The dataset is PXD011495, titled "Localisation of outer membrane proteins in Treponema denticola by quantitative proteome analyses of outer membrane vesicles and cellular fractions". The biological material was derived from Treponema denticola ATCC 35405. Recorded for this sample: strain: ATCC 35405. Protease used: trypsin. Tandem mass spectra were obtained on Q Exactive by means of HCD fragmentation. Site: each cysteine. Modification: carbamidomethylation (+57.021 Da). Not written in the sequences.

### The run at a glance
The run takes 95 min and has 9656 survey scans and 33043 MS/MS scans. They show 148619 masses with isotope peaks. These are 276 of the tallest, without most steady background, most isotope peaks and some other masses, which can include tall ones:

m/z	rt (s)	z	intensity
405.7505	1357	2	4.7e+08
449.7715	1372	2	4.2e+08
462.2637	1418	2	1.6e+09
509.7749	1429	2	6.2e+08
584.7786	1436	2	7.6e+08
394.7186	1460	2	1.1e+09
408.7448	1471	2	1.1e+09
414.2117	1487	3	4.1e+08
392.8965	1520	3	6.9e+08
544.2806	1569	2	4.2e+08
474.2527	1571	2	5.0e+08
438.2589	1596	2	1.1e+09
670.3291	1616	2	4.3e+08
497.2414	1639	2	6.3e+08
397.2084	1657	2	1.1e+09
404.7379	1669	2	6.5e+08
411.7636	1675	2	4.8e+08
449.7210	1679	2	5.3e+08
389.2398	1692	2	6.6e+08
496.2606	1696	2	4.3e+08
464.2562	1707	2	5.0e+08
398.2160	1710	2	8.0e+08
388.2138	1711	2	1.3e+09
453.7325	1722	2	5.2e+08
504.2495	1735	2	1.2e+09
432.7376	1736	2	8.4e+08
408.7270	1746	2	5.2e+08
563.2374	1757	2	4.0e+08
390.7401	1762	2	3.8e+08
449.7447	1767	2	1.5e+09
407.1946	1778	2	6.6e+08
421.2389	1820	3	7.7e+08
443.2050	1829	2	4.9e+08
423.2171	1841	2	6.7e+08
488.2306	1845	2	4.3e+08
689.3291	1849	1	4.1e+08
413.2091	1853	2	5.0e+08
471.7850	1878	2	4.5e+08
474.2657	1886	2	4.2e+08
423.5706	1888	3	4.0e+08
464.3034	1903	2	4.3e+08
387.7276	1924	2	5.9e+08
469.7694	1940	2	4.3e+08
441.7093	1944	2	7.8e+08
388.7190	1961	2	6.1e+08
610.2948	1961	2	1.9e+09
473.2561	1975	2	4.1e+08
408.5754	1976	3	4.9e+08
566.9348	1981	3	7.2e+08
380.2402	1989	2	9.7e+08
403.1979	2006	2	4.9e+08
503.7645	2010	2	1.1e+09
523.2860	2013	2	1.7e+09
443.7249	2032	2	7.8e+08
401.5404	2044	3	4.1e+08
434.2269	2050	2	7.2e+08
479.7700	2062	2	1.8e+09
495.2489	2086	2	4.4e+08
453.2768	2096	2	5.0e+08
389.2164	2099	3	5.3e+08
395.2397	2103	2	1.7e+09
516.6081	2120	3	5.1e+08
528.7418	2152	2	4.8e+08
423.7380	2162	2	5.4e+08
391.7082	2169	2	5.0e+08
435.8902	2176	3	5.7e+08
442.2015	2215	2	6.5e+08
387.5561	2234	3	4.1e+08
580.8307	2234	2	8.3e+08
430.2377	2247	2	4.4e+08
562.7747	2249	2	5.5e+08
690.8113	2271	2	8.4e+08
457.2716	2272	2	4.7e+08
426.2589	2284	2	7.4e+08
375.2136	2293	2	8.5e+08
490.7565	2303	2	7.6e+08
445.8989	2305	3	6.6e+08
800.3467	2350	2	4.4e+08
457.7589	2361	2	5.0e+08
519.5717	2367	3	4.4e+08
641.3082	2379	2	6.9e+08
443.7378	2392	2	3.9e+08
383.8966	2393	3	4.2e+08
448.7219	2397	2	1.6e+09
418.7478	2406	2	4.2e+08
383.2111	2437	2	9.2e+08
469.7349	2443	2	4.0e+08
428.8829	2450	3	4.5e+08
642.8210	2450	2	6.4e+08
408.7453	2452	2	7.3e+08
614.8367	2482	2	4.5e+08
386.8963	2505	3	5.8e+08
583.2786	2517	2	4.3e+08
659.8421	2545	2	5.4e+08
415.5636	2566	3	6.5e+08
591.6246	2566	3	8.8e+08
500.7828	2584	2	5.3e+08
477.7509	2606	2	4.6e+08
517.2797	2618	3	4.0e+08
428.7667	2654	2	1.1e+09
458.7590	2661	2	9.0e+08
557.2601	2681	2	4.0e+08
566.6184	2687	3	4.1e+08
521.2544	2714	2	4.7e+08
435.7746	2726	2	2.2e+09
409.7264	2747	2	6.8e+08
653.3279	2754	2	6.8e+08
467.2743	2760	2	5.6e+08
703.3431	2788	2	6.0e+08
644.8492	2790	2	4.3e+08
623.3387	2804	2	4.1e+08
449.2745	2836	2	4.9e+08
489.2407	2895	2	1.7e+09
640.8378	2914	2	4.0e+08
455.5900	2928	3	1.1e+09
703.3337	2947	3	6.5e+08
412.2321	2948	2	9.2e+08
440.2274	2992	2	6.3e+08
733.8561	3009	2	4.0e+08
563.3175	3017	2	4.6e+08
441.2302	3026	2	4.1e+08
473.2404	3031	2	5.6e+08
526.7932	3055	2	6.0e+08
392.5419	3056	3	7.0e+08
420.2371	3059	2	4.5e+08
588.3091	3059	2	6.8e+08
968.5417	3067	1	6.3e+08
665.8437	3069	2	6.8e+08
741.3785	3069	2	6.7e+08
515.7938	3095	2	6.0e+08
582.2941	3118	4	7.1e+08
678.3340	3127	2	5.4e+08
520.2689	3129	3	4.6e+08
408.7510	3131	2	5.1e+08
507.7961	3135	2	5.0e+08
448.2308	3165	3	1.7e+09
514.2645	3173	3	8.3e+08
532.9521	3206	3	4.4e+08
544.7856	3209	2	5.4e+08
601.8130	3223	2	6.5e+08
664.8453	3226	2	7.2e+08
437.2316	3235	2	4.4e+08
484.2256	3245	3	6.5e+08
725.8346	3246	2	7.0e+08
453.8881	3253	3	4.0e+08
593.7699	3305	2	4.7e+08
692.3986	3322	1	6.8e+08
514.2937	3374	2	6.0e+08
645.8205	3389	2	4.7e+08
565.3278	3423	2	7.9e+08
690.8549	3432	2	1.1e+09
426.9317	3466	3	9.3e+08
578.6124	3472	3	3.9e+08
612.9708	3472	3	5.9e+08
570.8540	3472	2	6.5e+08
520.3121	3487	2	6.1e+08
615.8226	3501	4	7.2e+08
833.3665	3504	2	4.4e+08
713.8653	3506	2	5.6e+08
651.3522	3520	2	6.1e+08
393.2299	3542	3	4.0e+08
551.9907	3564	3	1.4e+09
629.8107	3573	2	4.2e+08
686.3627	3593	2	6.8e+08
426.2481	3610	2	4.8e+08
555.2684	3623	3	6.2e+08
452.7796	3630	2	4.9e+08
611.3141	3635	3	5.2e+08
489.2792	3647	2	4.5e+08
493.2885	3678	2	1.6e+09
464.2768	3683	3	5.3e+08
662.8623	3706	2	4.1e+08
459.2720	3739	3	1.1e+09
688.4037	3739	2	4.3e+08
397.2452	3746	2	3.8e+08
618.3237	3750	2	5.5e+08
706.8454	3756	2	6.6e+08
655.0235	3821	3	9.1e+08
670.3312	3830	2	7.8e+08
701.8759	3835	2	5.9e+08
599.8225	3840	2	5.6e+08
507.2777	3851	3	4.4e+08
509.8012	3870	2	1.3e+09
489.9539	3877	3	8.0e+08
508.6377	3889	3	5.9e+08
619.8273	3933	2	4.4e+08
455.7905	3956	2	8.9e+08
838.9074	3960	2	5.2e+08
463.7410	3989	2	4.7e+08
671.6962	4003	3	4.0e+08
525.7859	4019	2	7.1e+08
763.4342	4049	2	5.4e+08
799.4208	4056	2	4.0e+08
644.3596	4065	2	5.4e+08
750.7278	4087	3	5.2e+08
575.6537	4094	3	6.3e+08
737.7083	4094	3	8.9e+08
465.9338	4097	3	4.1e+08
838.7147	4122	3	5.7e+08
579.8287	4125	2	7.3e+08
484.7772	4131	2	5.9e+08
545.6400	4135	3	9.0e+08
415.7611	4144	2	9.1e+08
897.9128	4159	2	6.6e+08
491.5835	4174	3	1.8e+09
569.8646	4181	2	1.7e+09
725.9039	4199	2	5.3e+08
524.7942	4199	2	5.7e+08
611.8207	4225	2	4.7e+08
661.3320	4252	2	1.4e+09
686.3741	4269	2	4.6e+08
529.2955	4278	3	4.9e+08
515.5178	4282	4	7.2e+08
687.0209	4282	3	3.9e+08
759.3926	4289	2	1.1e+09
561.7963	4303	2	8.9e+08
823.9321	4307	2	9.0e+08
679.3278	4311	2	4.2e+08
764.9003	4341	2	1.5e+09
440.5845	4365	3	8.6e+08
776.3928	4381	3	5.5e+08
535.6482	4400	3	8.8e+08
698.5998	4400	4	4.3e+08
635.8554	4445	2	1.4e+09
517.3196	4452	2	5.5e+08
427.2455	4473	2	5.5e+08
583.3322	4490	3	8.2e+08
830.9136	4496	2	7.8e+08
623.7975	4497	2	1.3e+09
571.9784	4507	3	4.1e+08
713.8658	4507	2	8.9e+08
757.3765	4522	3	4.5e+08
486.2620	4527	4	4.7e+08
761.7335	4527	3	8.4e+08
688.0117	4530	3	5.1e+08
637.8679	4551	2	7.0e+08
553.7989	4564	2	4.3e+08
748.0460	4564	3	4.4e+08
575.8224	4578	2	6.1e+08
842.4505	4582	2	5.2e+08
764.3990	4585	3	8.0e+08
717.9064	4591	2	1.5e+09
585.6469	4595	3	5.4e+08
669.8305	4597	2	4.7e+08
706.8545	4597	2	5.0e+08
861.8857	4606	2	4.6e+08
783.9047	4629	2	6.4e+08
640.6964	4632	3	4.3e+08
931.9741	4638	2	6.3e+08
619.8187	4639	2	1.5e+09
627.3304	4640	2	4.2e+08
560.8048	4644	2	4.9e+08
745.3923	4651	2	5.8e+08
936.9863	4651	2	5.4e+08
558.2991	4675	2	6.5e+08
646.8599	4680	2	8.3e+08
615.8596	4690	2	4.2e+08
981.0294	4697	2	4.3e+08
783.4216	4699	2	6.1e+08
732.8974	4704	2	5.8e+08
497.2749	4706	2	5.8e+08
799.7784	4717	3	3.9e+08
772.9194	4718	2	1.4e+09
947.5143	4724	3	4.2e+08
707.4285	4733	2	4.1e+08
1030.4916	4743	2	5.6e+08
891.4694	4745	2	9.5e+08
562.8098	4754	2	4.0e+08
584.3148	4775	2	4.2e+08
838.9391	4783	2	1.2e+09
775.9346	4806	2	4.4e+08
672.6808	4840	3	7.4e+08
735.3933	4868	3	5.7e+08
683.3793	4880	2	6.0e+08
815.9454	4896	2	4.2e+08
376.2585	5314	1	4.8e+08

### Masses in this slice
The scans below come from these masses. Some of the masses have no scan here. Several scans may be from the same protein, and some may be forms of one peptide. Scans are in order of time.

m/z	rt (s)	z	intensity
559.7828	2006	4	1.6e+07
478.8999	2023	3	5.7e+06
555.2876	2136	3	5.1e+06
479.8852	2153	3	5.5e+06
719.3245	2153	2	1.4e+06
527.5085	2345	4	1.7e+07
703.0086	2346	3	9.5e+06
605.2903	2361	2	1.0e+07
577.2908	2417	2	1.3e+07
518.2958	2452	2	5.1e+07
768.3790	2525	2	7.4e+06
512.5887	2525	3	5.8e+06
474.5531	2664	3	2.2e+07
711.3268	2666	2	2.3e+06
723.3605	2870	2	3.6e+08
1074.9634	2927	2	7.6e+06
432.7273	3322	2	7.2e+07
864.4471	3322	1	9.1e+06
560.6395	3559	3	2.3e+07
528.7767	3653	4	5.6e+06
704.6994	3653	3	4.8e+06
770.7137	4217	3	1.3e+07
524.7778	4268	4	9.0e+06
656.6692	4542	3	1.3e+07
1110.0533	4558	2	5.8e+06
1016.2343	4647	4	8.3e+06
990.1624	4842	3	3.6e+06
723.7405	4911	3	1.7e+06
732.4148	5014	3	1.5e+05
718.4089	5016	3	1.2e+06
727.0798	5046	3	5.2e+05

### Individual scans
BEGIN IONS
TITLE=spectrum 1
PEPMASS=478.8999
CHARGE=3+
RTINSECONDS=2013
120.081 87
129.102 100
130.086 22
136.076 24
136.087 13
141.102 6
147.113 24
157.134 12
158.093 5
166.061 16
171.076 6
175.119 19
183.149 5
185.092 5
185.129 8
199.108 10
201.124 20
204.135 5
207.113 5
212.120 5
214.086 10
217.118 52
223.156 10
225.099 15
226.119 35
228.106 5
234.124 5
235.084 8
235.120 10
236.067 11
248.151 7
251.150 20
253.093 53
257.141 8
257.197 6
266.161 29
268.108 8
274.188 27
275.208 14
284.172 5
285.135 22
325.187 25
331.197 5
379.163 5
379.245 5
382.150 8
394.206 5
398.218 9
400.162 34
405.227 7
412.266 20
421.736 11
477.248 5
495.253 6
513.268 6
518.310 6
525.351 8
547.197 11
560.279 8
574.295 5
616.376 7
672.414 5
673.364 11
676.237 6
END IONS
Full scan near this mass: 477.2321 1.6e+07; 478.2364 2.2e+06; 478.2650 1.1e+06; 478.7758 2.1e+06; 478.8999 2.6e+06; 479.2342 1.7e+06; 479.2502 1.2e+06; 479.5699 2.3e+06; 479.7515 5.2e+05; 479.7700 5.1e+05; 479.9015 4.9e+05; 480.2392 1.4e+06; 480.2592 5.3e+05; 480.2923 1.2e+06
Possible sequences:
- DHFM(+15.99)ESFLHKK (near certain)
Fragment assignments:
ion	m/z
immonium F	120.081
y1-H2O	129.102
y1-NH3	130.086
y1	147.113
a2	225.099
b2-H2O	235.084
b2	253.093
y2-H2O	257.197
y2	275.208
internal LHK	379.245
b3-H2O	382.150
internal FLH	398.218
b3	400.162
y3	412.266
y4	525.351
b4	547.197
y5	672.414
b5	676.237

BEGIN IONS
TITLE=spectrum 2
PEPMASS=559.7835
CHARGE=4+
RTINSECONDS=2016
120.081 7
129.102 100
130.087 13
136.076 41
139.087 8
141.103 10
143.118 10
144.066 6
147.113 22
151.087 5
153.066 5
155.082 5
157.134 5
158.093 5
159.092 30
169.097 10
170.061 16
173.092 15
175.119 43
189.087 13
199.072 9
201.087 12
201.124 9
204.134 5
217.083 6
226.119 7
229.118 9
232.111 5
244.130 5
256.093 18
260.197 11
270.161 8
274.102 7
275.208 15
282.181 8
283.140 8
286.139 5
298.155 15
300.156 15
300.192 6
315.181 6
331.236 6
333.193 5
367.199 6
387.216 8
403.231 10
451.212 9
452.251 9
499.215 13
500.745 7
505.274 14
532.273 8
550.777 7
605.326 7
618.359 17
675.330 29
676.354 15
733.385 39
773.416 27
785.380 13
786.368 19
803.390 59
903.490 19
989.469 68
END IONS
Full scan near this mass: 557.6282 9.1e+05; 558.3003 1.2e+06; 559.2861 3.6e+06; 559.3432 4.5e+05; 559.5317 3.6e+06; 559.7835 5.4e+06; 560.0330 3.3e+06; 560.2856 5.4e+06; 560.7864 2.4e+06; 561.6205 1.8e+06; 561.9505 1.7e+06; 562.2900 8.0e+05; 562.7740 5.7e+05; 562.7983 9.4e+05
Possible sequences:
- AEQDKHGYVYSAIPANTDKK isolated at M+1 (very likely)
Fragment assignments:
ion	m/z
y1-H2O	129.102
y1-NH3	130.087
immonium Y	136.076
y1	147.113
a2	173.092
b2	201.087
y2	275.208
y5	605.326
y7	773.416

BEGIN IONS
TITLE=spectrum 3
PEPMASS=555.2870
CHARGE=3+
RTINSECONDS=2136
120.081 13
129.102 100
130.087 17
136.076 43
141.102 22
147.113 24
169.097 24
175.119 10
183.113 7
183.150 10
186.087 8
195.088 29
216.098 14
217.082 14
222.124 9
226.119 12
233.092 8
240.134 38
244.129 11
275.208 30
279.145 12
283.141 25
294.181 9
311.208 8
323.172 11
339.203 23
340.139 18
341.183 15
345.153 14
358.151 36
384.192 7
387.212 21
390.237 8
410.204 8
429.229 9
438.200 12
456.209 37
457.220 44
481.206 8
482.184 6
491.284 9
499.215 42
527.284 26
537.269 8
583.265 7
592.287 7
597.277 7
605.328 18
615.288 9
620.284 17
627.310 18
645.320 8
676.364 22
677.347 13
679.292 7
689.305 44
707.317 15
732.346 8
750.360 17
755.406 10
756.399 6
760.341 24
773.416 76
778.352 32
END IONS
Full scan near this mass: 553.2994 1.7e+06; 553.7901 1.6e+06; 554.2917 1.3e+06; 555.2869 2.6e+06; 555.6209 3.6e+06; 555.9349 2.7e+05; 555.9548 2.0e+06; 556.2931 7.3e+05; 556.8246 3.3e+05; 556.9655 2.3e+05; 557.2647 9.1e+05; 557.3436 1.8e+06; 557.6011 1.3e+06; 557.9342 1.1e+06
Possible sequences:
- HGYVYSAIPANTDKK (near certain)
Fragment assignments:
ion	m/z
y1-H2O	129.102
y1-NH3	130.087
immonium Y	136.076
internal PA-CO	141.102
y1	147.113
internal PA	169.097
internal AN	186.087
b2	195.088
internal NT	216.098
internal TD	217.082
internal DK	244.129
y2	275.208
internal PAN	283.141
b3-H2O	340.139
b6-H2O^2+	345.153
b3	358.151
y7^2+	387.212
y3	390.237
b4	457.220
y4	491.284
internal PANTD	499.215
a5	592.287
y5	605.328
b5	620.284
internal PANTDK	627.310
y6	676.364
b6-H2O	689.305
b6	707.317
a7	750.360
y7-H2O	755.406
b7-H2O	760.341
y7	773.416
b7	778.352

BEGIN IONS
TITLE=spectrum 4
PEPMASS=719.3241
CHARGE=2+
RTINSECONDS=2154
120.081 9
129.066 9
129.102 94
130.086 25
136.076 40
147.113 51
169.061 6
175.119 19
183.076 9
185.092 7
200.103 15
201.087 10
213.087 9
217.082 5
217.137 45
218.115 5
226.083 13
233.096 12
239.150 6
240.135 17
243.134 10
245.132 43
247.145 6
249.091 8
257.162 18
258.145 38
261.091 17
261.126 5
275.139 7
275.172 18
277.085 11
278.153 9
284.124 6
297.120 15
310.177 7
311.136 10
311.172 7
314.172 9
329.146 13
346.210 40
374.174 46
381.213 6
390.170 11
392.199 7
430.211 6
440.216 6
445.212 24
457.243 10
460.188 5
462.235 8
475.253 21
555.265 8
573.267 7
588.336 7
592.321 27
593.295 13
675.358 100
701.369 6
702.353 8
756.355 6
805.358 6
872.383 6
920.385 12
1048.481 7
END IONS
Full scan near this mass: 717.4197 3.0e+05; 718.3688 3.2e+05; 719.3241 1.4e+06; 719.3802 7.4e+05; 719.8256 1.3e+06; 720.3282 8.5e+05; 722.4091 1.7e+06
Possible sequences:
- M(+15.99)EIKDSYYNMK (near certain)
Fragment assignments:
ion	m/z
y1-H2O	129.102
y1-NH3	130.086
immonium Y	136.076
y1	147.113
b2-CH4SO	213.087
a2	249.091
y2-NH3	261.126
b2	277.085
y2	278.153
b3	390.170
y3	392.199
y4	555.265
y6	805.358
y7	920.385
y8	1048.481

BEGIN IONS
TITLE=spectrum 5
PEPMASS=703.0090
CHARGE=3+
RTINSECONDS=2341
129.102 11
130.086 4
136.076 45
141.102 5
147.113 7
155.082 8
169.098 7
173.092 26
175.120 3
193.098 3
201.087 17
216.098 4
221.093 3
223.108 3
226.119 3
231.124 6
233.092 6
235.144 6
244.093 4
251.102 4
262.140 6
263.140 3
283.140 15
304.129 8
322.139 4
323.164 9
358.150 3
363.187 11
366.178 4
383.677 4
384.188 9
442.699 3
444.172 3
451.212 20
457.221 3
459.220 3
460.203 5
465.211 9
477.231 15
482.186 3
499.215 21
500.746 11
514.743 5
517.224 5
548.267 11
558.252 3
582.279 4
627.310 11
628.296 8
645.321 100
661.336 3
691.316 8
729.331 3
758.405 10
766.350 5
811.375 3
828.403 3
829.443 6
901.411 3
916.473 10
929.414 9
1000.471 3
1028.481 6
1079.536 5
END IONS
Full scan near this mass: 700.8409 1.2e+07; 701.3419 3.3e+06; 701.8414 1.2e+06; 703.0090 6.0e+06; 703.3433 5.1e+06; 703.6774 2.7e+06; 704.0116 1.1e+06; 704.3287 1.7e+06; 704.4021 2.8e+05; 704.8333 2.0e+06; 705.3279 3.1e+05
Possible sequences:
- AEQDKHGYVYSAIPANTDK (near certain)
Fragment assignments:
ion	m/z
y1-H2O	129.102
y1-NH3	130.086
immonium Y	136.076
internal PA-CO	141.102
y1	147.113
internal PA	169.098
a2	173.092
internal GY-CO	193.098
b2	201.087
internal NT	216.098
internal GY	221.093
internal YS-CO	223.108
internal YS-H2O	233.092
internal YV-CO	235.144
internal QD	244.093
internal YS	251.102
y2	262.140
internal YV	263.140
internal PAN	283.140
internal YSA-H2O	304.129
internal YSA	322.139
y6^2+	323.164
internal HGY	358.150
y3	363.187
b7^2+	383.677
internal PANT	384.188
b4	444.172
internal HGYV	457.221
y4-H2O	459.220
y4-NH3	460.203
b8^2+	465.211
y4	477.231
internal PANTD	499.215
b9^2+	514.743
y5	548.267
y6-H2O	627.310
y6-NH3	628.296
y6	645.321
b6-H2O	691.316
y7	758.405
b7	766.350
y8	829.443
a8	901.411
y9	916.473
b8	929.414
b9	1028.481
y10	1079.536

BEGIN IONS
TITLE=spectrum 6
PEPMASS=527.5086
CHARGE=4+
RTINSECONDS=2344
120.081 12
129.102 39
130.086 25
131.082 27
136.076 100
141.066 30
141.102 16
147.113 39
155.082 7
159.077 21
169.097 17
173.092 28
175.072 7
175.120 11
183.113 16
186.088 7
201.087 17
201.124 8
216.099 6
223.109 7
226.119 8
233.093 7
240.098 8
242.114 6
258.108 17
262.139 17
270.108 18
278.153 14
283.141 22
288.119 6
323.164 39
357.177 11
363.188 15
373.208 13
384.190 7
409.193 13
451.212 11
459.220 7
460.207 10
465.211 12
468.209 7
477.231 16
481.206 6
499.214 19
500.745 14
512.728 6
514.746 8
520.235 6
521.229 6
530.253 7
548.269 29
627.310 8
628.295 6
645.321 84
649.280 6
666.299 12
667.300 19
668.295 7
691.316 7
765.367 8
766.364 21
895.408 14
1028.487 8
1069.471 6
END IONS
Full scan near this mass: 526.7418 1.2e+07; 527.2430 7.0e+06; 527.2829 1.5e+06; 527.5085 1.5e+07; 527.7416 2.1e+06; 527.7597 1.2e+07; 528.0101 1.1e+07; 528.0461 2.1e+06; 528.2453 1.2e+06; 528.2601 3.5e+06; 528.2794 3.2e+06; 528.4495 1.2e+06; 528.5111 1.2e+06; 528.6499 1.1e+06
Same neutral mass as scan 5, in a different charge state and at about the same time. Shared peaks include that scan's b9^2+, y1, y2, y3, y4, y5, y6 and y6^2+.
Possible sequences:
- AEQDKHGYVYSAIPANTDK (near certain)
Fragment assignments:
ion	m/z
y1-H2O	129.102
y1-NH3	130.086
internal SA-CO	131.082
immonium Y	136.076
internal SA-H2O	141.066
internal PA-CO	141.102
y1	147.113
internal SA	159.077
internal PA	169.097
a2	173.092
internal AN	186.088
b2	201.087
internal NT	216.099
internal EQ-H2O	240.098
internal EQ	258.108
y2	262.139
internal PAN	283.141
y6^2+	323.164
y3	363.188
internal PANT	384.190
y4-H2O	459.220
y4-NH3	460.207
b8^2+	465.211
y4	477.231
internal PANTD	499.214
b9^2+	514.746
y5-H2O	530.253
y5	548.269
y6-H2O	627.310
y6-NH3	628.295
y6	645.321
b6-H2O	691.316
b9	1028.487

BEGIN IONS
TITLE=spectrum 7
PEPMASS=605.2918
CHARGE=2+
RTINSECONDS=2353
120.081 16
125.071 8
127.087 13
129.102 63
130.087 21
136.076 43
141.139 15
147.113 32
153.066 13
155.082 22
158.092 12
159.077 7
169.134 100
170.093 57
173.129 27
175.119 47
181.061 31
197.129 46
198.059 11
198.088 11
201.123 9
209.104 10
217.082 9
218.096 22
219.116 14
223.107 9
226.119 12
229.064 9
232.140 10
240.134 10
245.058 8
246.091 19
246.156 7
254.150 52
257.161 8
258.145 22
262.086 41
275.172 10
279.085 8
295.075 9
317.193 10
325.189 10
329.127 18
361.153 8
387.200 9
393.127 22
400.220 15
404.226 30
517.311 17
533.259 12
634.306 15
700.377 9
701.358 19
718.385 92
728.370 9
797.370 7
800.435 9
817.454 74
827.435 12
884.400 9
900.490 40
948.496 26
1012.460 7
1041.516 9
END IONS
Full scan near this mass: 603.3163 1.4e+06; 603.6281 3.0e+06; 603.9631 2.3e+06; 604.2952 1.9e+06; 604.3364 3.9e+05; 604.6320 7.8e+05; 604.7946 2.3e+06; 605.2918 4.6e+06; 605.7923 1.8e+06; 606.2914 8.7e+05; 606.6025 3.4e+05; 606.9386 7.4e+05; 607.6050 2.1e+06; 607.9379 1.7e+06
Possible sequences:
- NM(+15.99)MVNSLSAAR (very likely)
Fragment assignments:
ion	m/z
y1-NH3	158.092
y1	175.119
b2-CH4SO	198.088
b2-NH3	245.058
y2	246.156
b2	262.086
y3	317.193
b3-CH4SO	329.127
y4-NH3	387.200
b3	393.127
y4	404.226
y5	517.311
y7-H2O	700.377
y7-NH3	701.358
y7	718.385
y8-NH3	800.435
y8	817.454
y9	948.496

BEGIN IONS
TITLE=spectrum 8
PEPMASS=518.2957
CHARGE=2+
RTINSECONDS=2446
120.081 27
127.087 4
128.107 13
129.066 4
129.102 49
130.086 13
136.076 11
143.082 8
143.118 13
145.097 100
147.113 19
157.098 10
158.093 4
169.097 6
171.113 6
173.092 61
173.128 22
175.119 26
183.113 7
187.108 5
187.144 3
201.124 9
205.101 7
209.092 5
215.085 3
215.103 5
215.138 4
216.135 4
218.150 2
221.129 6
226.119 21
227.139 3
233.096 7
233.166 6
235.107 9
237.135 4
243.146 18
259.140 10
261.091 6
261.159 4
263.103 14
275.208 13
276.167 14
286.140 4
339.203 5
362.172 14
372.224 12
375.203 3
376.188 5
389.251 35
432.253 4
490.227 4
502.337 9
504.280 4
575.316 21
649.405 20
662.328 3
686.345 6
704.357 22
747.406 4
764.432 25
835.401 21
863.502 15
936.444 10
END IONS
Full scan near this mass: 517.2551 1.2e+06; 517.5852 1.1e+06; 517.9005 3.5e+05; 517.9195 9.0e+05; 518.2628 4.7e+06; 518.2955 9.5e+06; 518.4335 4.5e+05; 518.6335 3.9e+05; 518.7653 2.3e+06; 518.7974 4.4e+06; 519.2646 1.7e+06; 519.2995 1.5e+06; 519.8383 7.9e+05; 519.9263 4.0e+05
Possible sequences:
- TAVDFLNKK (near certain)
Fragment assignments:
ion	m/z
immonium F	120.081
y1-H2O	129.102
y1-NH3	130.086
internal AV-CO	143.118
a2	145.097
y1	147.113
internal AV	171.113
b2	173.092
internal VD-CO	187.108
internal VD	215.103
internal FL-CO	233.166
internal DF-CO	235.107
internal NK	243.146
internal FL	261.159
internal DF	263.103
y2	275.208
internal AVD	286.140
internal VDF	362.172
y3-NH3	372.224
internal FLN	375.203
internal DFL	376.188
y3	389.251
y7^2+	432.253
y4	502.337
y5	649.405
y6-NH3	747.406
y6	764.432
y7	863.502
Apparently also in the isolation window: VTMEADITR (2+, m/z 518.26): y1 175.119, b2 201.124, y2 276.167, y4 504.280, y5 575.316, y6 704.357, y7 835.401, y8 936.444

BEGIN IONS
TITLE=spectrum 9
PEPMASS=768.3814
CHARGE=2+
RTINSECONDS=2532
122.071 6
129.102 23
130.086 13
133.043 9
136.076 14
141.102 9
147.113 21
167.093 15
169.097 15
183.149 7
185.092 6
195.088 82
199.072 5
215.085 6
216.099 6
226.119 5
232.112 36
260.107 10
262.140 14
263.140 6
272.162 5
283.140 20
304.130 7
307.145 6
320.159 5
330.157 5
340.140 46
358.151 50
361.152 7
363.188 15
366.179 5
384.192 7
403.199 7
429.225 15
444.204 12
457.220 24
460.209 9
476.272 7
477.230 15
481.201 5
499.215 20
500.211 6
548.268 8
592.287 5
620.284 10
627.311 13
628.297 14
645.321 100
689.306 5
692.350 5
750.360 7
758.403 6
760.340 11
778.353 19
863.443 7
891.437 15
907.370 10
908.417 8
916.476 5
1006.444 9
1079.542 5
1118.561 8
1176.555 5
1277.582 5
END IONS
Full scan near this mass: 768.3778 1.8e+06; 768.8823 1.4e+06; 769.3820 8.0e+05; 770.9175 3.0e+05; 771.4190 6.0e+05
Compared with scan 3, the neutral mass is about 128.09 Da lighter. Recurring here: that scan's b2, b3, b4, b5, b7 and y1. Shifted by that mass: scan 3's y3 to 262.140 (y2 here), y4 to 363.188 (y3 here), y5 to 477.230 (y4 here), y6 to 548.268 (y5 here), y7 to 645.321 (y6 here).
Possible sequences:
- HGYVYSAIPANTDK (near certain)
Fragment assignments:
ion	m/z
y1-H2O	129.102
y1-NH3	130.086
immonium Y	136.076
internal PA-CO	141.102
y1	147.113
a2	167.093
internal PA	169.097
b2	195.088
internal NT	216.099
y2	262.140
internal YV	263.140
internal SAI	272.162
internal PAN	283.140
internal GYV	320.159
a3	330.157
b3-H2O	340.140
b3	358.151
y3	363.188
a4	429.225
b4	457.220
y4-NH3	460.209
y4	477.230
internal PANTD	499.215
y5	548.268
a5	592.287
b5	620.284
y6-H2O	627.311
y6-NH3	628.297
y6	645.321
b6-H2O	689.306
a7	750.360
y7	758.403
b7-H2O	760.340
b7	778.353
a8	863.443
b8	891.437
y9	916.476
y10	1079.542
Apparently also in the isolation window: CVTGIVGNYEHCK (2+, m/z 768.85): b2 260.107, y2 307.145, b3 361.152, y3 444.204, y7 907.370, y8 1006.444, y10 1176.555

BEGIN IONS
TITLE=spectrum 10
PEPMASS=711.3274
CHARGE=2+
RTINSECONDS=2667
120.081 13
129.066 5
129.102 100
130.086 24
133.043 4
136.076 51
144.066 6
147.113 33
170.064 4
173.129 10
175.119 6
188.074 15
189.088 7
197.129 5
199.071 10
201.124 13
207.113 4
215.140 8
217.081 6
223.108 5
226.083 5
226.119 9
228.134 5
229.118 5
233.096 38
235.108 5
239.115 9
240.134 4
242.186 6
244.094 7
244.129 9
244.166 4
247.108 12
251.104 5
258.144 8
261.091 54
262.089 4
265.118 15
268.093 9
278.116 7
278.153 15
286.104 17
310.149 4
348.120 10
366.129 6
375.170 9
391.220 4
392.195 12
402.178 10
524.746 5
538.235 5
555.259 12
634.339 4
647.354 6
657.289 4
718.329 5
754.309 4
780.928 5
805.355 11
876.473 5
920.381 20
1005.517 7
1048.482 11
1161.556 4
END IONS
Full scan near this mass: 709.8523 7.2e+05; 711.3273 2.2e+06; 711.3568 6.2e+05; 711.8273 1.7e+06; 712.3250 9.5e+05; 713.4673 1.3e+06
Relative to scan 4, this peptide measures about 15.99 Da lighter. Recurring here: scan 4's y1, y2, y3, y4, y6, y7 and y8. Shifted by that mass: scan 4's b2 to 261.091.
Possible sequences:
- MEIKDSYYNMK (near certain)
Fragment assignments:
ion	m/z
y1-H2O	129.102
y1-NH3	130.086
immonium Y	136.076
y1	147.113
internal SY-CO	223.108
a2	233.096
internal IK	242.186
internal KD	244.129
internal SY	251.104
b2	261.091
internal YN	278.116
y2	278.153
internal DSY-H2O	348.120
internal DSY	366.129
y3-NH3	375.170
y3	392.195
y8^2+	524.746
y4-NH3	538.235
y4	555.259
y5	718.329
y6	805.355
y7	920.381
y8	1048.482
y9	1161.556

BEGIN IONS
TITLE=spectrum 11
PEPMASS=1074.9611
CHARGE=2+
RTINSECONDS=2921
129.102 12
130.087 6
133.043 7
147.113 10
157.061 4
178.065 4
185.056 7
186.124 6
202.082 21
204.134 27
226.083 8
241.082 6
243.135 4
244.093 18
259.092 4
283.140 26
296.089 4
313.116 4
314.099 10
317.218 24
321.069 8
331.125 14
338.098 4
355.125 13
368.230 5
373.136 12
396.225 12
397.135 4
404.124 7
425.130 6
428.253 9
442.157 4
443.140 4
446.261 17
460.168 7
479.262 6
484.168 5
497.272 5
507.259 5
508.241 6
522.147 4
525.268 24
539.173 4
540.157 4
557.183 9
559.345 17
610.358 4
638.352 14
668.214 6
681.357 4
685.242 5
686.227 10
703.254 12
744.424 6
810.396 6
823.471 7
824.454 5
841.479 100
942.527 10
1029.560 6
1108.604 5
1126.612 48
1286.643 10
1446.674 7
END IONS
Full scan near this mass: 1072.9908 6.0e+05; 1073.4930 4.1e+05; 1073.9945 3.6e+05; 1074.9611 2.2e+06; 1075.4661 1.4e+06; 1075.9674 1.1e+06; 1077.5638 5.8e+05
Possible sequences:
- SNEENECCPSTPGQLELGK (near certain)
Fragment assignments:
ion	m/z
y1-H2O	129.102
y1-NH3	130.087
immonium C(cam)	133.043
y1	147.113
b2-NH3	185.056
y2-H2O	186.124
b2	202.082
y2	204.134
internal NE-H2O	226.083
internal EE-H2O	241.082
internal LE	243.135
internal NE	244.093
internal EE	259.092
internal PGQ	283.140
b3-H2O	313.116
b3-NH3	314.099
y3	317.218
internal CC	321.069
b3	331.125
internal NEE-H2O	355.125
internal NEE	373.136
internal PGQL	396.225
internal NEC	404.124
y4-H2O	428.253
b4-H2O	442.157
b4-NH3	443.140
y4	446.261
b4	460.168
internal PGQLE	525.268
b5-NH3	557.183
y5	559.345
internal PGQLEL	638.352
b6-H2O	685.242
b6-NH3	686.227
b6	703.254
y7	744.424
y8-H2O	823.471
y8-NH3	824.454
y8	841.479
y9	942.527
y10	1029.560
y11-H2O	1108.604
y11	1126.612
y12	1286.643
y13	1446.674

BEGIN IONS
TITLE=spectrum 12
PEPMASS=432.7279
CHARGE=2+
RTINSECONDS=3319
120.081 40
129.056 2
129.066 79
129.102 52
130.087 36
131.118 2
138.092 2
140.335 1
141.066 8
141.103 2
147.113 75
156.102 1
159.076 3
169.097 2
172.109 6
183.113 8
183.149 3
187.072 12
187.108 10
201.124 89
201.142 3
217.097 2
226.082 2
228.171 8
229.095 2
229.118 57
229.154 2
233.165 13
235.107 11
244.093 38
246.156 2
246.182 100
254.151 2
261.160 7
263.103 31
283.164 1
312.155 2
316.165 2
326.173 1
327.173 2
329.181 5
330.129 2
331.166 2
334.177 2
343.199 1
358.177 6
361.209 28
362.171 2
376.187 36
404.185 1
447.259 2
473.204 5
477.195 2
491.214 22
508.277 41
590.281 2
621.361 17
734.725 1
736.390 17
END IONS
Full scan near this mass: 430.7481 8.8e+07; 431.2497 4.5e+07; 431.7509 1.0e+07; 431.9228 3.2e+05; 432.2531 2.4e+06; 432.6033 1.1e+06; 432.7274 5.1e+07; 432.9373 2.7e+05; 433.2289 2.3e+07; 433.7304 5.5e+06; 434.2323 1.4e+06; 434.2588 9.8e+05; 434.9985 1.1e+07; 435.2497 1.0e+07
Possible sequences:
- GADLFDVK (near certain)
Fragment assignments:
ion	m/z
immonium F	120.081
b2	129.066
y1-H2O	129.102
y1-NH3	130.087
y1	147.113
internal AD-CO	159.076
internal AD	187.072
internal DL-CO	201.124
b3-H2O	226.082
y2-H2O	228.171
internal DL	229.118
y2-NH3	229.154
internal LF-CO	233.165
internal FD-CO	235.107
b3	244.093
y2	246.182
internal LF	261.160
internal FD	263.103
y3-H2O	343.199
y3	361.209
internal FDV	362.171
internal DLF	376.187
internal DLFD	491.214
y4	508.277
y5	621.361
y6	736.390

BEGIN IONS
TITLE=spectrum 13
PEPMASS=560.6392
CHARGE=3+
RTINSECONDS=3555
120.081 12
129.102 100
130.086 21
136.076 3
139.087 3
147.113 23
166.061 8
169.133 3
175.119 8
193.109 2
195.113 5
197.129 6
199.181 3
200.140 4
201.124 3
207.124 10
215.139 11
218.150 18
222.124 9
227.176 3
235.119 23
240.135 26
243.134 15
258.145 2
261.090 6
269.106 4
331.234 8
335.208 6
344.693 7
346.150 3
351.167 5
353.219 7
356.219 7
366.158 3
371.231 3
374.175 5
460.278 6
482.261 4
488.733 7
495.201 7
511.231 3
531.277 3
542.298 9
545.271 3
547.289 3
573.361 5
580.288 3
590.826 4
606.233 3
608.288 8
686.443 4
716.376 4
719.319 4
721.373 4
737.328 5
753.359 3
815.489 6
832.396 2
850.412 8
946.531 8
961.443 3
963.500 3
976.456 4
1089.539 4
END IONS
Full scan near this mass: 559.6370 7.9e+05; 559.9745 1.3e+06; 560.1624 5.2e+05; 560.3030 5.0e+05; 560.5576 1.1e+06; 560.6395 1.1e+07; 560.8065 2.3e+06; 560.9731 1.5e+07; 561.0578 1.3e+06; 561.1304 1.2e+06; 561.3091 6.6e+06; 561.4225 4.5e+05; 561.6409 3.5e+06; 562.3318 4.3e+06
Possible sequences:
- EKIEPHMEIIELAK (near certain)
Fragment assignments:
ion	m/z
y1-H2O	129.102
y1-NH3	130.086
y1	147.113
y2-H2O	200.140
y2-NH3	201.124
y2	218.150
b2-H2O	240.135
b2	258.145
y3	331.234
b3-H2O	353.219
internal EII	356.219
internal PHM	366.158
b3	371.231
internal MEI	374.175
y4	460.278
b4-H2O	482.261
b8-H2O^2+	488.733
internal EPHM	495.201
internal HMEI	511.231
y9^2+	542.298
b9-H2O^2+	545.271
y5	573.361
y10^2+	590.826
internal PHMEI	608.288
y6	686.443
b6-H2O	716.376
internal PHMEII	721.373
y7	815.489
y8	946.531
b8-H2O	976.456
b9-H2O	1089.539

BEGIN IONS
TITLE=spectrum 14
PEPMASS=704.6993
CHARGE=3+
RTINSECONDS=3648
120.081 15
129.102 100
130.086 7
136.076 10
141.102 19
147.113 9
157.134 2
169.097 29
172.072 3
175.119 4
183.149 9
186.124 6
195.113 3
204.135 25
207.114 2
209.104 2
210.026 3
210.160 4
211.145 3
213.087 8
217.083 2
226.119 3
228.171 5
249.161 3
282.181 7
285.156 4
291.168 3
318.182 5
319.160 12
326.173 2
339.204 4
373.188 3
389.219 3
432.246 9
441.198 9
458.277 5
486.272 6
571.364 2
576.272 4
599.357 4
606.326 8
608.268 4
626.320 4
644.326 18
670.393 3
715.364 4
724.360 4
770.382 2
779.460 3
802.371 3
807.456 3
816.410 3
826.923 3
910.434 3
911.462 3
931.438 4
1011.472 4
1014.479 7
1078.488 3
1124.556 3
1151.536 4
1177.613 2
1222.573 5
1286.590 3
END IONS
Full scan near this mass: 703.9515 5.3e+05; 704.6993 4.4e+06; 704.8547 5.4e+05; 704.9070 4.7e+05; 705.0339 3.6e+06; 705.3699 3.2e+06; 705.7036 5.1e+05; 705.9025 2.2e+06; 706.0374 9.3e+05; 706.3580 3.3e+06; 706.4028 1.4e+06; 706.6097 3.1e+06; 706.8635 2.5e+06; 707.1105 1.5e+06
Possible sequences:
- KVPAIGFIAHM(+15.99)DTAPDLDGK (near certain)
Fragment assignments:
ion	m/z
immonium F	120.081
y1-H2O	129.102
y1-NH3	130.086
y1	147.113
y2-H2O	186.124
y2	204.135
b2-H2O	210.160
b2-NH3	211.145
b2	228.171
internal PAI	282.181
internal IGF	318.182
y3	319.160
internal PDL	326.173
internal PAIG	339.204
internal AIGF	389.219
y4	432.246
internal PDLD	441.198
internal PAIGF	486.272
y11-CH4SO^2+	576.272
internal PAIGFI	599.357
y11^2+	608.268
y6-H2O	626.320
y6	644.326
y7	715.364
y15-CH4SO^2+	770.382
y15^2+	802.371
y8	816.410
y9	931.438
y10-CH4SO	1014.479
y11-CH4SO	1151.536
y12-CH4SO	1222.573

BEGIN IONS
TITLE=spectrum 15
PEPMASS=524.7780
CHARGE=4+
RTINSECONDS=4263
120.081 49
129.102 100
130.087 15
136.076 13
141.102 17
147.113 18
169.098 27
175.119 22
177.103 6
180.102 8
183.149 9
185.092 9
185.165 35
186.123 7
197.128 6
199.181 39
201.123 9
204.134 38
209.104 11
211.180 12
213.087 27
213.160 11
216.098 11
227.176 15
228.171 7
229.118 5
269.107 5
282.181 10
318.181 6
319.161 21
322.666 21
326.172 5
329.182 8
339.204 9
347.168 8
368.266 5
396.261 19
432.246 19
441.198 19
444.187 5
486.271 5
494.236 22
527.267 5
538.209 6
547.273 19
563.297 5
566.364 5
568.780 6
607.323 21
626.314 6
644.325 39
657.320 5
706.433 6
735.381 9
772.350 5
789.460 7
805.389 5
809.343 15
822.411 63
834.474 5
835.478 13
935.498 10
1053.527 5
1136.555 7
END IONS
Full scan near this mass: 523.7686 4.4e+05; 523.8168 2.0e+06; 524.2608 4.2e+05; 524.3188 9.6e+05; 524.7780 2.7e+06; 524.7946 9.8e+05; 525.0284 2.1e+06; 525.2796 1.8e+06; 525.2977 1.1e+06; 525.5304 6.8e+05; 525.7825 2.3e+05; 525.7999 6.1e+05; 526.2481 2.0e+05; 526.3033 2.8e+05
Against scan 14, the neutral mass is about 15.99 Da lighter. Recurring here: that scan's b2, y1, y2, y3, y4 and y6.
Possible sequences:
- KVPAIGFIAHMDTAPDLDGK (very likely)
Fragment assignments:
ion	m/z
immonium F	120.081
y1-H2O	129.102
y1-NH3	130.087
y1	147.113
y2-H2O	186.123
y2	204.134
b2	228.171
internal PAI	282.181
internal IGF	318.181
y3	319.161
y6^2+	322.666
internal PDL	326.172
internal PAIG	339.204
a4	368.266
b4	396.261
y4	432.246
internal PDLD	441.198
internal PAIGF	486.271
y5	547.273
b6	566.364
y6-H2O	626.314
y6	644.325

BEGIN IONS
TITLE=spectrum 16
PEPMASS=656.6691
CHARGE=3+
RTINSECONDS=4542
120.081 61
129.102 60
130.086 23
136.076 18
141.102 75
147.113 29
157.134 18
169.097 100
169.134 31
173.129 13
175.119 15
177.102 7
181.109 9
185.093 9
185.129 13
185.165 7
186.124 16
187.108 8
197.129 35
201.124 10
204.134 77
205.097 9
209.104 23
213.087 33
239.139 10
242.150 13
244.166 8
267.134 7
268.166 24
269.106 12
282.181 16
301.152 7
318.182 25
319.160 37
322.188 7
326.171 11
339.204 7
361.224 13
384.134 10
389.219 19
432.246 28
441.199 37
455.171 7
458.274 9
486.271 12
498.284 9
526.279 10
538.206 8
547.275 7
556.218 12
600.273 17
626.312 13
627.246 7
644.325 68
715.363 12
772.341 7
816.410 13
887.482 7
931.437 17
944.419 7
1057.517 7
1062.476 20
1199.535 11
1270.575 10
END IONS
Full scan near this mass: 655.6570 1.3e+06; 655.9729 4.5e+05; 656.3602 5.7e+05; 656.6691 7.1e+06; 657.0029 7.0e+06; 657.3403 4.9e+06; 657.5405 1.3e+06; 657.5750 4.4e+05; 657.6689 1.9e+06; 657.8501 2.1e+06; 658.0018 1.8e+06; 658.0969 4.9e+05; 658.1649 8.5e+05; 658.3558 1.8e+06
Compared with scan 15, this peptide measures about 128.10 Da lighter. Shared peaks include that scan's y1, y2, y3, y4, y5 and y6. Moved by the same mass: that scan's b4 to 268.166 (b3 here).
Possible sequences:
- VPAIGFIAHMDTAPDLDGK (near certain)
Fragment assignments:
ion	m/z
immonium F	120.081
y1-H2O	129.102
y1-NH3	130.086
internal PA-CO	141.102
y1	147.113
internal AI-CO	157.134
internal PA	169.097
a2	169.134
internal GF-CO	177.102
internal AH-CO	181.109
internal PD-CO	185.093
internal AI	185.129
y2-H2O	186.124
y2-NH3	187.108
b2	197.129
y2	204.134
internal GF	205.097
internal AH	209.104
internal PD	213.087
internal AIG	242.150
b3	268.166
internal HM	269.106
internal PAI	282.181
y3-H2O	301.152
internal IGF	318.182
y3	319.160
internal IAH	322.188
internal PDL	326.171
internal PAIG	339.204
internal HMD	384.134
internal AIGF	389.219
y4	432.246
internal PDLD	441.199
internal AHMD	455.171
internal PAIGF	486.271
y5	547.275
y11^2+	600.273
y6-H2O	626.312
y6	644.325
y7	715.363
y8	816.410
y9	931.437
y10	1062.476
y11	1199.535
y12	1270.575

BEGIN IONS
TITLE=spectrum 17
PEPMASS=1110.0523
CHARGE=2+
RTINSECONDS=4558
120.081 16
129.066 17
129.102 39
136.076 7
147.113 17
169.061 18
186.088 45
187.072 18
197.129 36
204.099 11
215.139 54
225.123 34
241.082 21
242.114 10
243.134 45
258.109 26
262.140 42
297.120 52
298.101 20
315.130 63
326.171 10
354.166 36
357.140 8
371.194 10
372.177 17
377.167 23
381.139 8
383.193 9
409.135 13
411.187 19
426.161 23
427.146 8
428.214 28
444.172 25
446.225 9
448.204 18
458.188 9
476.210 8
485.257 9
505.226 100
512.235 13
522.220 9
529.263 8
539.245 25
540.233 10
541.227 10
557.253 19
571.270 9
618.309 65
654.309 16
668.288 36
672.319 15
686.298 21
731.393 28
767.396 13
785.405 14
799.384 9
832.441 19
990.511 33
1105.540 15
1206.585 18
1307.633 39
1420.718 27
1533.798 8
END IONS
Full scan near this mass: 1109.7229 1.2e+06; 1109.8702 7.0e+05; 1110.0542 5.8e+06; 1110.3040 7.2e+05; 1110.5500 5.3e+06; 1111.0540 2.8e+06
Possible sequences:
- ELEGQEIITTDGTTLLGADDK (near certain)
Fragment assignments:
ion	m/z
internal GA	129.066
y1-H2O	129.102
y1	147.113
internal EG-H2O	169.061
internal GQ	186.088
internal EG	187.072
a2	215.139
b2-H2O	225.123
b2	243.134
internal QE	258.109
y2	262.140
internal EGQ-H2O	297.120
internal EGQ	315.130
b3-H2O	354.166
internal QEI	371.194
b3	372.177
y3	377.167
b4-H2O	411.187
internal LEGQ	428.214
internal EGQE	444.172
y4	448.204
y5	505.226
a5	529.263
b5-H2O	539.245
b5-NH3	540.233
b5	557.253
y6	618.309
b6-H2O	668.288
b6	686.298
y7	731.393
b7	799.384
y8	832.441
y10	990.511
y11	1105.540
y12	1206.585
y13	1307.633
y14	1420.718
y15	1533.798

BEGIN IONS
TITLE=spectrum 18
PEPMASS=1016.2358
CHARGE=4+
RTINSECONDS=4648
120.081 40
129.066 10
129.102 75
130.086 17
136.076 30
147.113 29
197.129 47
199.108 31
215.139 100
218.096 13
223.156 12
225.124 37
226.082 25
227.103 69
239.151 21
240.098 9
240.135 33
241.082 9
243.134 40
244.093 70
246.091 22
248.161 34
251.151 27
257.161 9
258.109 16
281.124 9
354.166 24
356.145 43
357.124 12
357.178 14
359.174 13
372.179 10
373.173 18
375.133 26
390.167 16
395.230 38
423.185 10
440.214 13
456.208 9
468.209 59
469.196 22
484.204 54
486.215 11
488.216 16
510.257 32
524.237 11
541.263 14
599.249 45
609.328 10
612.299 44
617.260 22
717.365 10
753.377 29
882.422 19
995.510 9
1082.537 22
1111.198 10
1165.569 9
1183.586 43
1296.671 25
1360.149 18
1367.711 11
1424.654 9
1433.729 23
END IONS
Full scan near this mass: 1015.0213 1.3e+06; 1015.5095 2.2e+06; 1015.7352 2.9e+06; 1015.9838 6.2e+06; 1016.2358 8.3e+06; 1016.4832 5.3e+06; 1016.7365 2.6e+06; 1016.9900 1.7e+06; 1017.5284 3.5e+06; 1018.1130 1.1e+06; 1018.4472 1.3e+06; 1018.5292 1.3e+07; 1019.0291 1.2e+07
Possible sequences:
- ELENMLPEEQKPEYTEGYEGFIHLTSIEGSVDFTK isolated at M+2 (near certain)
Fragment assignments:
ion	m/z
immonium F	120.081
y1-H2O	129.102
y1-NH3	130.086
immonium Y	136.076
y1	147.113
internal PE-CO	199.108
a2	215.139
internal NM-CO	218.096
internal IH-CO	223.156
b2-H2O	225.124
internal EN-H2O	226.082
internal PE	227.103
internal EQ-H2O	240.098
b2	243.134
internal EN	244.093
internal NM	246.091
y2	248.161
internal IH	251.151
internal QK	257.161
internal EQ	258.109
b3-H2O	354.166
internal PEE	356.145
internal ENM-H2O	357.124
internal LEN	357.178
internal NML	359.174
b3	372.179
internal EGSV	373.173
internal ENM	375.133
internal PEY	390.167
y3	395.230
b4-H2O	468.209
b4-NH3	469.196
internal PEEQ	484.204
b4	486.215
internal LENM	488.216
y4	510.257
b5-H2O	599.249
y5	609.328
internal PEEQK	612.299
b5	617.260
y13^2+	717.365
y7	753.377
y8	882.422
y9	995.510
y10	1082.537
y21^2+	1165.569
y11	1183.586
y12	1296.671
y24^2+	1360.149
y13	1433.729

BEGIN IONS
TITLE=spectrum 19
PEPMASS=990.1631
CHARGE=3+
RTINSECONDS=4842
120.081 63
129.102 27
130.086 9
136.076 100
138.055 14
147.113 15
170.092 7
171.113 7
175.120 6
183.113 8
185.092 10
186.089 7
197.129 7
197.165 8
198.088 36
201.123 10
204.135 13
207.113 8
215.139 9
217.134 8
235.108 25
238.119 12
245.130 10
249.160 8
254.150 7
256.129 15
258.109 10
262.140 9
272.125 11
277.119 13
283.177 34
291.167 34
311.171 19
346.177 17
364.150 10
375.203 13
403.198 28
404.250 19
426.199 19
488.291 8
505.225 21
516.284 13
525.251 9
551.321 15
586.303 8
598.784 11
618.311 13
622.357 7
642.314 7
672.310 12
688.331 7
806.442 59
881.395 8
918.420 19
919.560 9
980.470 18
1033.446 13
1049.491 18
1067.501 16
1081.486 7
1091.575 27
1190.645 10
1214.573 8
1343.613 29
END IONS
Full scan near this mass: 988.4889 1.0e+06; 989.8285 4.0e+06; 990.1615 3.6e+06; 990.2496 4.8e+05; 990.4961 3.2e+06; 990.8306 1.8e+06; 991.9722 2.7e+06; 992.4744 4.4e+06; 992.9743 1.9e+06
Possible sequences:
- DFPFLKELEGQ(+0.98)EIITTDGTTLLGADDK isolated at M+1 (toss-up)
- DFPFLKELEGQEIITTDGTTLLGADDK isolated at M+2 (long shot)
The extra dalton could be deamidation or an isotope peak.
Fragment assignments (top candidate):
ion	m/z
immonium F	120.081
y1-H2O	129.102
y1-NH3	130.086
y1	147.113
a2	235.108
y2	262.140
y5	505.225
y6	618.311
b17-H2O^2+	980.470

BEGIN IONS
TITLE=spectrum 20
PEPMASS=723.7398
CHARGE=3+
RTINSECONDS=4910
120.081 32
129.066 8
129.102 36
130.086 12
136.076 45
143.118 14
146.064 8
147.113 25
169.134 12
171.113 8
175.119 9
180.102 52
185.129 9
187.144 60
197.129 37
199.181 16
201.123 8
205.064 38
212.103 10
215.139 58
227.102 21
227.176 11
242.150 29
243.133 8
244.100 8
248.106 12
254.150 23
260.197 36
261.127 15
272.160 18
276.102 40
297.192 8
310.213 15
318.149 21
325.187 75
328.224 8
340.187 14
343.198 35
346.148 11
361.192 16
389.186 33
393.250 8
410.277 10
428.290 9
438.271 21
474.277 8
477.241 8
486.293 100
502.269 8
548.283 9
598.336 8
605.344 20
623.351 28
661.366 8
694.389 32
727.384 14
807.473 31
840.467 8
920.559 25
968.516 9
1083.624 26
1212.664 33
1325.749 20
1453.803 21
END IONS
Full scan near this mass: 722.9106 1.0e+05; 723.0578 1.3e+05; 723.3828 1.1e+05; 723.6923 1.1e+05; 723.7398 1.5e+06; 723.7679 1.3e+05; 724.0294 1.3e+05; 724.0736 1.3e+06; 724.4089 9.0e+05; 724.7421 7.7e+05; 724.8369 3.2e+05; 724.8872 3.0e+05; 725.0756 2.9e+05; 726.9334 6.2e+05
Possible sequences:
- AGITIIM(+15.99)GAIEYLLAHPEIK (near certain)
Fragment assignments:
ion	m/z
b2	129.066
y1-H2O	129.102
y1-NH3	130.086
immonium Y	136.076
internal GI-CO	143.118
y1	147.113
internal GI	171.113
internal AI	185.129
internal IT-CO	187.144
internal IT-H2O	197.129
internal II-CO	199.181
internal M(+15.99)G	205.064
internal IT	215.139
internal PE	227.102
internal II	227.176
b3	242.150
internal IE	243.133
internal GIT-H2O	254.150
y2	260.197
internal IM(+15.99)	261.127
internal GIT	272.160
internal M(+15.99)GA	276.102
internal ITI-H2O	310.213
internal IM(+15.99)G	318.149
b4-H2O	325.187
internal ITI	328.224
internal PEI	340.187
b4	343.198
internal IM(+15.99)GA	389.186
b5-H2O	438.271
y4	486.293
y5-H2O	605.344
y5	623.351
y6	694.389
y7	807.473
y8	920.559
y9	1083.624
y10	1212.664
y11	1325.749
y13	1453.803

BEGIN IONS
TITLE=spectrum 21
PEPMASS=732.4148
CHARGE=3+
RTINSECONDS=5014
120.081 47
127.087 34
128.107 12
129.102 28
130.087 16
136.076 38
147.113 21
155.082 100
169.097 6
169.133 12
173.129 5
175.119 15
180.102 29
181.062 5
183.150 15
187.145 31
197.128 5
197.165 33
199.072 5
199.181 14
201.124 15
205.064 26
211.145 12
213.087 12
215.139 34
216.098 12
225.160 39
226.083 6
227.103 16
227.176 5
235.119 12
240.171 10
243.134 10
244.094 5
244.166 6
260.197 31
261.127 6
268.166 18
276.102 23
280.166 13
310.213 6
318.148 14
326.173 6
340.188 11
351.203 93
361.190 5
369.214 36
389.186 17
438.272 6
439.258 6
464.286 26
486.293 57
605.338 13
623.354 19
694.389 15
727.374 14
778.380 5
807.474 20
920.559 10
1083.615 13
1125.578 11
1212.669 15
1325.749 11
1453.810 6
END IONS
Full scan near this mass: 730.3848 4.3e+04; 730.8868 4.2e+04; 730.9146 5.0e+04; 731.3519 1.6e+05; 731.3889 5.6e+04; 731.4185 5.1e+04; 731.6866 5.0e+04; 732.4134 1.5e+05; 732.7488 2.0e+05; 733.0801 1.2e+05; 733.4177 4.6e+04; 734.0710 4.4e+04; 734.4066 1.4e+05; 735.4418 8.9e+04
Against scan 20, this peptide measures about 26.03 Da heavier. Shared peaks include that scan's y5, y6, y7, y8, y9, y10, y11 and y13. Moved by the same mass: that scan's b4 to 369.214.
Possible sequences:
- (+26.02)-AGITIIM(+15.99)GAIEYLLAHPEIK (very likely)
Fragment assignments:
ion	m/z
a2	127.087
y1-H2O	129.102
y1-NH3	130.087
immonium Y	136.076
y1	147.113
b2	155.082
internal IT-CO	187.145
internal IT-H2O	197.128
internal II-CO	199.181
internal M(+15.99)G	205.064
internal IT	215.139
internal PE	227.103
internal II	227.176
internal HP	235.119
a3	240.171
internal IE	243.134
y2	260.197
internal IM(+15.99)	261.127
b3	268.166
internal M(+15.99)GA	276.102
internal IM(+15.99)G	318.148
internal PEI	340.188
b4-H2O	351.203
b4	369.214
internal IM(+15.99)GA	389.186
b5-H2O	464.286
y4	486.293
y5-H2O	605.338
y5	623.354
y6	694.389
y7	807.474
y8	920.559
y9	1083.615
y10	1212.669
y11	1325.749
y13	1453.810

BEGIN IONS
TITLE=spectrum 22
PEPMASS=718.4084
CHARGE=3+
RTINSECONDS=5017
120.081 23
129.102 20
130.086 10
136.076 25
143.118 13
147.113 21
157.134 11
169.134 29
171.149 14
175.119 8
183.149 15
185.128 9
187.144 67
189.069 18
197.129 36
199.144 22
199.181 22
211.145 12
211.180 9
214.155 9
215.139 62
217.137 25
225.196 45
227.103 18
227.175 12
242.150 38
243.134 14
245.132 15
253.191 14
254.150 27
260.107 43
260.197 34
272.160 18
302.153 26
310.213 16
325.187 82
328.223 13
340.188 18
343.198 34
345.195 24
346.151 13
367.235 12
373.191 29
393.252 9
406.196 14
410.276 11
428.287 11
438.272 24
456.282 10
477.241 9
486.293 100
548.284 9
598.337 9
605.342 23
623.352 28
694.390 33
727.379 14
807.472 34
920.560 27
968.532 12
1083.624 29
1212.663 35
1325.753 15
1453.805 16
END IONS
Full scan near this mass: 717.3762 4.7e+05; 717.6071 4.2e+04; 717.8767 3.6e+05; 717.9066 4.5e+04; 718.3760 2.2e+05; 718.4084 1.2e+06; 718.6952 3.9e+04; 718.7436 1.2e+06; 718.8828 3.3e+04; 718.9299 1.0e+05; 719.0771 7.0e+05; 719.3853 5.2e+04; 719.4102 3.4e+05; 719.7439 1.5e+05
Relative to scan 20, the neutral mass is about 15.99 Da lighter. Recurring here: that scan's y5, y6, y7, y8, y9, y10, y11 and y13.
Possible sequences:
- AGITIIMGAIEYLLAHPEIK (near certain)
Fragment assignments:
ion	m/z
y1-H2O	129.102
y1-NH3	130.086
immonium Y	136.076
y1	147.113
internal AI-CO	157.134
internal AI	185.128
internal IT-CO	187.144
internal MG	189.069
internal IT-H2O	197.129
internal II-CO	199.181
a3	214.155
internal IT	215.139
internal IM-CO	217.137
internal PE	227.103
internal II	227.175
b3	242.150
internal IE	243.134
internal IM	245.132
internal GIT-H2O	254.150
internal MGA	260.107
y2	260.197
internal GIT	272.160
internal IMG	302.153
internal ITI-H2O	310.213
b4-H2O	325.187
internal ITI	328.223
internal PEI	340.188
b4	343.198
internal IMGA	373.191
internal IEY	406.196
a5	428.287
b5-H2O	438.272
b5	456.282
y4	486.293
y5-H2O	605.342
y5	623.352
y6	694.390
y7	807.472
y8	920.560
y9	1083.624
y10	1212.663
y11	1325.753
y13	1453.805

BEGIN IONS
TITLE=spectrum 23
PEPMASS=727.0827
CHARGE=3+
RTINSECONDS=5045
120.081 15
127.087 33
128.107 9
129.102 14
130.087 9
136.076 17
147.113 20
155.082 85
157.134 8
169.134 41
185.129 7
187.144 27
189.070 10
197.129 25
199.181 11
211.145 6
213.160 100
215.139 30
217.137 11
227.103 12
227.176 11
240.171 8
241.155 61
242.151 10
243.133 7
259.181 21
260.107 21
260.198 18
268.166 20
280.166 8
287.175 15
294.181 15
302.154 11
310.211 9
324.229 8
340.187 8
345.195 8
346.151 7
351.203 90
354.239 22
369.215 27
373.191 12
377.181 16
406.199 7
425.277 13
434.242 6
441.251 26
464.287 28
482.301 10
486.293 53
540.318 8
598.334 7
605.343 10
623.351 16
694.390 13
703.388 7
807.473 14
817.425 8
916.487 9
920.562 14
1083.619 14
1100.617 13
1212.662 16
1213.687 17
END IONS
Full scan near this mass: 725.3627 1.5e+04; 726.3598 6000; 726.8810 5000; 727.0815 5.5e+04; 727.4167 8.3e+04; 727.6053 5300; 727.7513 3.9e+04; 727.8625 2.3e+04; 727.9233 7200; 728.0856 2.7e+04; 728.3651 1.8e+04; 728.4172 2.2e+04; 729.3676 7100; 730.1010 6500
Compared with scan 21, this peptide measures about 16.00 Da lighter. Recurring here: scan 21's y2, y4, y5, y6, y7, y8, y9 and y10.
Possible sequences:
- (+26.02)-AGITIIMGAIEYLLAHPEIK (very likely)
Fragment assignments:
ion	m/z
a2	127.087
y1-H2O	129.102
y1-NH3	130.087
immonium Y	136.076
y1	147.113
b2	155.082
internal AI-CO	157.134
internal AI	185.129
internal IT-CO	187.144
internal MG	189.070
internal IT-H2O	197.129
internal II-CO	199.181
internal IT	215.139
internal PE	227.103
internal II	227.176
a3	240.171
internal GAI	242.151
internal IE	243.133
internal MGA	260.107
y2	260.198
b3	268.166
internal IMG	302.154
internal PEI	340.187
b4-H2O	351.203
b4	369.215
internal IMGA	373.191
internal IEY	406.199
b5-H2O	464.287
b5	482.301
y4	486.293
y5-H2O	605.343
y5	623.351
y6	694.390
y7	807.473
y8	920.562
y9	1083.619
y10	1212.662

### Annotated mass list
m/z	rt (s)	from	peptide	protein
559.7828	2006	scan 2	AEQDKHGYVYSAIPANTDKK isolated at M+1	pepT
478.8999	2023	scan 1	DHFM(+15.99)ESFLHKK	pepT
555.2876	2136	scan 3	HGYVYSAIPANTDKK	pepT
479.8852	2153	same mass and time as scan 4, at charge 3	M(+15.99)EIKDSYYNMK	pepT
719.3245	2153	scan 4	M(+15.99)EIKDSYYNMK	pepT
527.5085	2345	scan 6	AEQDKHGYVYSAIPANTDK	pepT
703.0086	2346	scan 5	AEQDKHGYVYSAIPANTDK	pepT
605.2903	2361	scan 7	NM(+15.99)MVNSLSAAR	pepT
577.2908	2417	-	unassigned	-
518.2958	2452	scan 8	TAVDFLNKK	pepT
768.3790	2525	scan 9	HGYVYSAIPANTDK	pepT
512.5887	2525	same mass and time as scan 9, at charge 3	HGYVYSAIPANTDK	pepT
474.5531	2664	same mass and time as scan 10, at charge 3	MEIKDSYYNMK	pepT
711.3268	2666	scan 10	MEIKDSYYNMK	pepT
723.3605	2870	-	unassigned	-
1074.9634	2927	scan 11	SNEENECCPSTPGQLELGK	pepT
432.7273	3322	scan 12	GADLFDVK	pepT
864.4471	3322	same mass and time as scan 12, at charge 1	GADLFDVK	pepT
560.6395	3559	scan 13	EKIEPHMEIIELAK	pepT
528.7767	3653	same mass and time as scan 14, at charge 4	KVPAIGFIAHM(+15.99)DTAPDLDGK	pepT
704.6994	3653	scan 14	KVPAIGFIAHM(+15.99)DTAPDLDGK	pepT
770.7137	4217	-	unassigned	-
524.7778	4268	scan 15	KVPAIGFIAHMDTAPDLDGK	pepT
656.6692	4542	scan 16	VPAIGFIAHMDTAPDLDGK	pepT
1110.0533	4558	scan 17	ELEGQEIITTDGTTLLGADDK	pepT
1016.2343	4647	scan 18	ELENMLPEEQKPEYTEGYEGFIHLTSIEGSVDFTK isolated at M+2	pepT
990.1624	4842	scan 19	DFPFLKELEGQ(+0.98)EIITTDGTTLLGADDK isolated at M+1 (uncertain)	pepT, if the peptide is right
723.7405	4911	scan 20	AGITIIM(+15.99)GAIEYLLAHPEIK	pepT
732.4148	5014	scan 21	(+26.02)-AGITIIM(+15.99)GAIEYLLAHPEIK	pepT
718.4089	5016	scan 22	AGITIIMGAIEYLLAHPEIK	pepT
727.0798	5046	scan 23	(+26.02)-AGITIIMGAIEYLLAHPEIK	pepT

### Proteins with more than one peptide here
- Scans 1, 2, 3, 4, 5, 6, 7, 8, 9, 10, 11, 12, 13, 14, 15, 16, 17, 18, 20, 21, 22 and 23: 16 peptides of Peptidase T (pepT, Q73P74). These scans cover residues 17-35, 48-86, 118-158, 175-182, 226-271, 278-288, 293-301 and 308-332 of its 401 residues. Scan 19 may belong here too.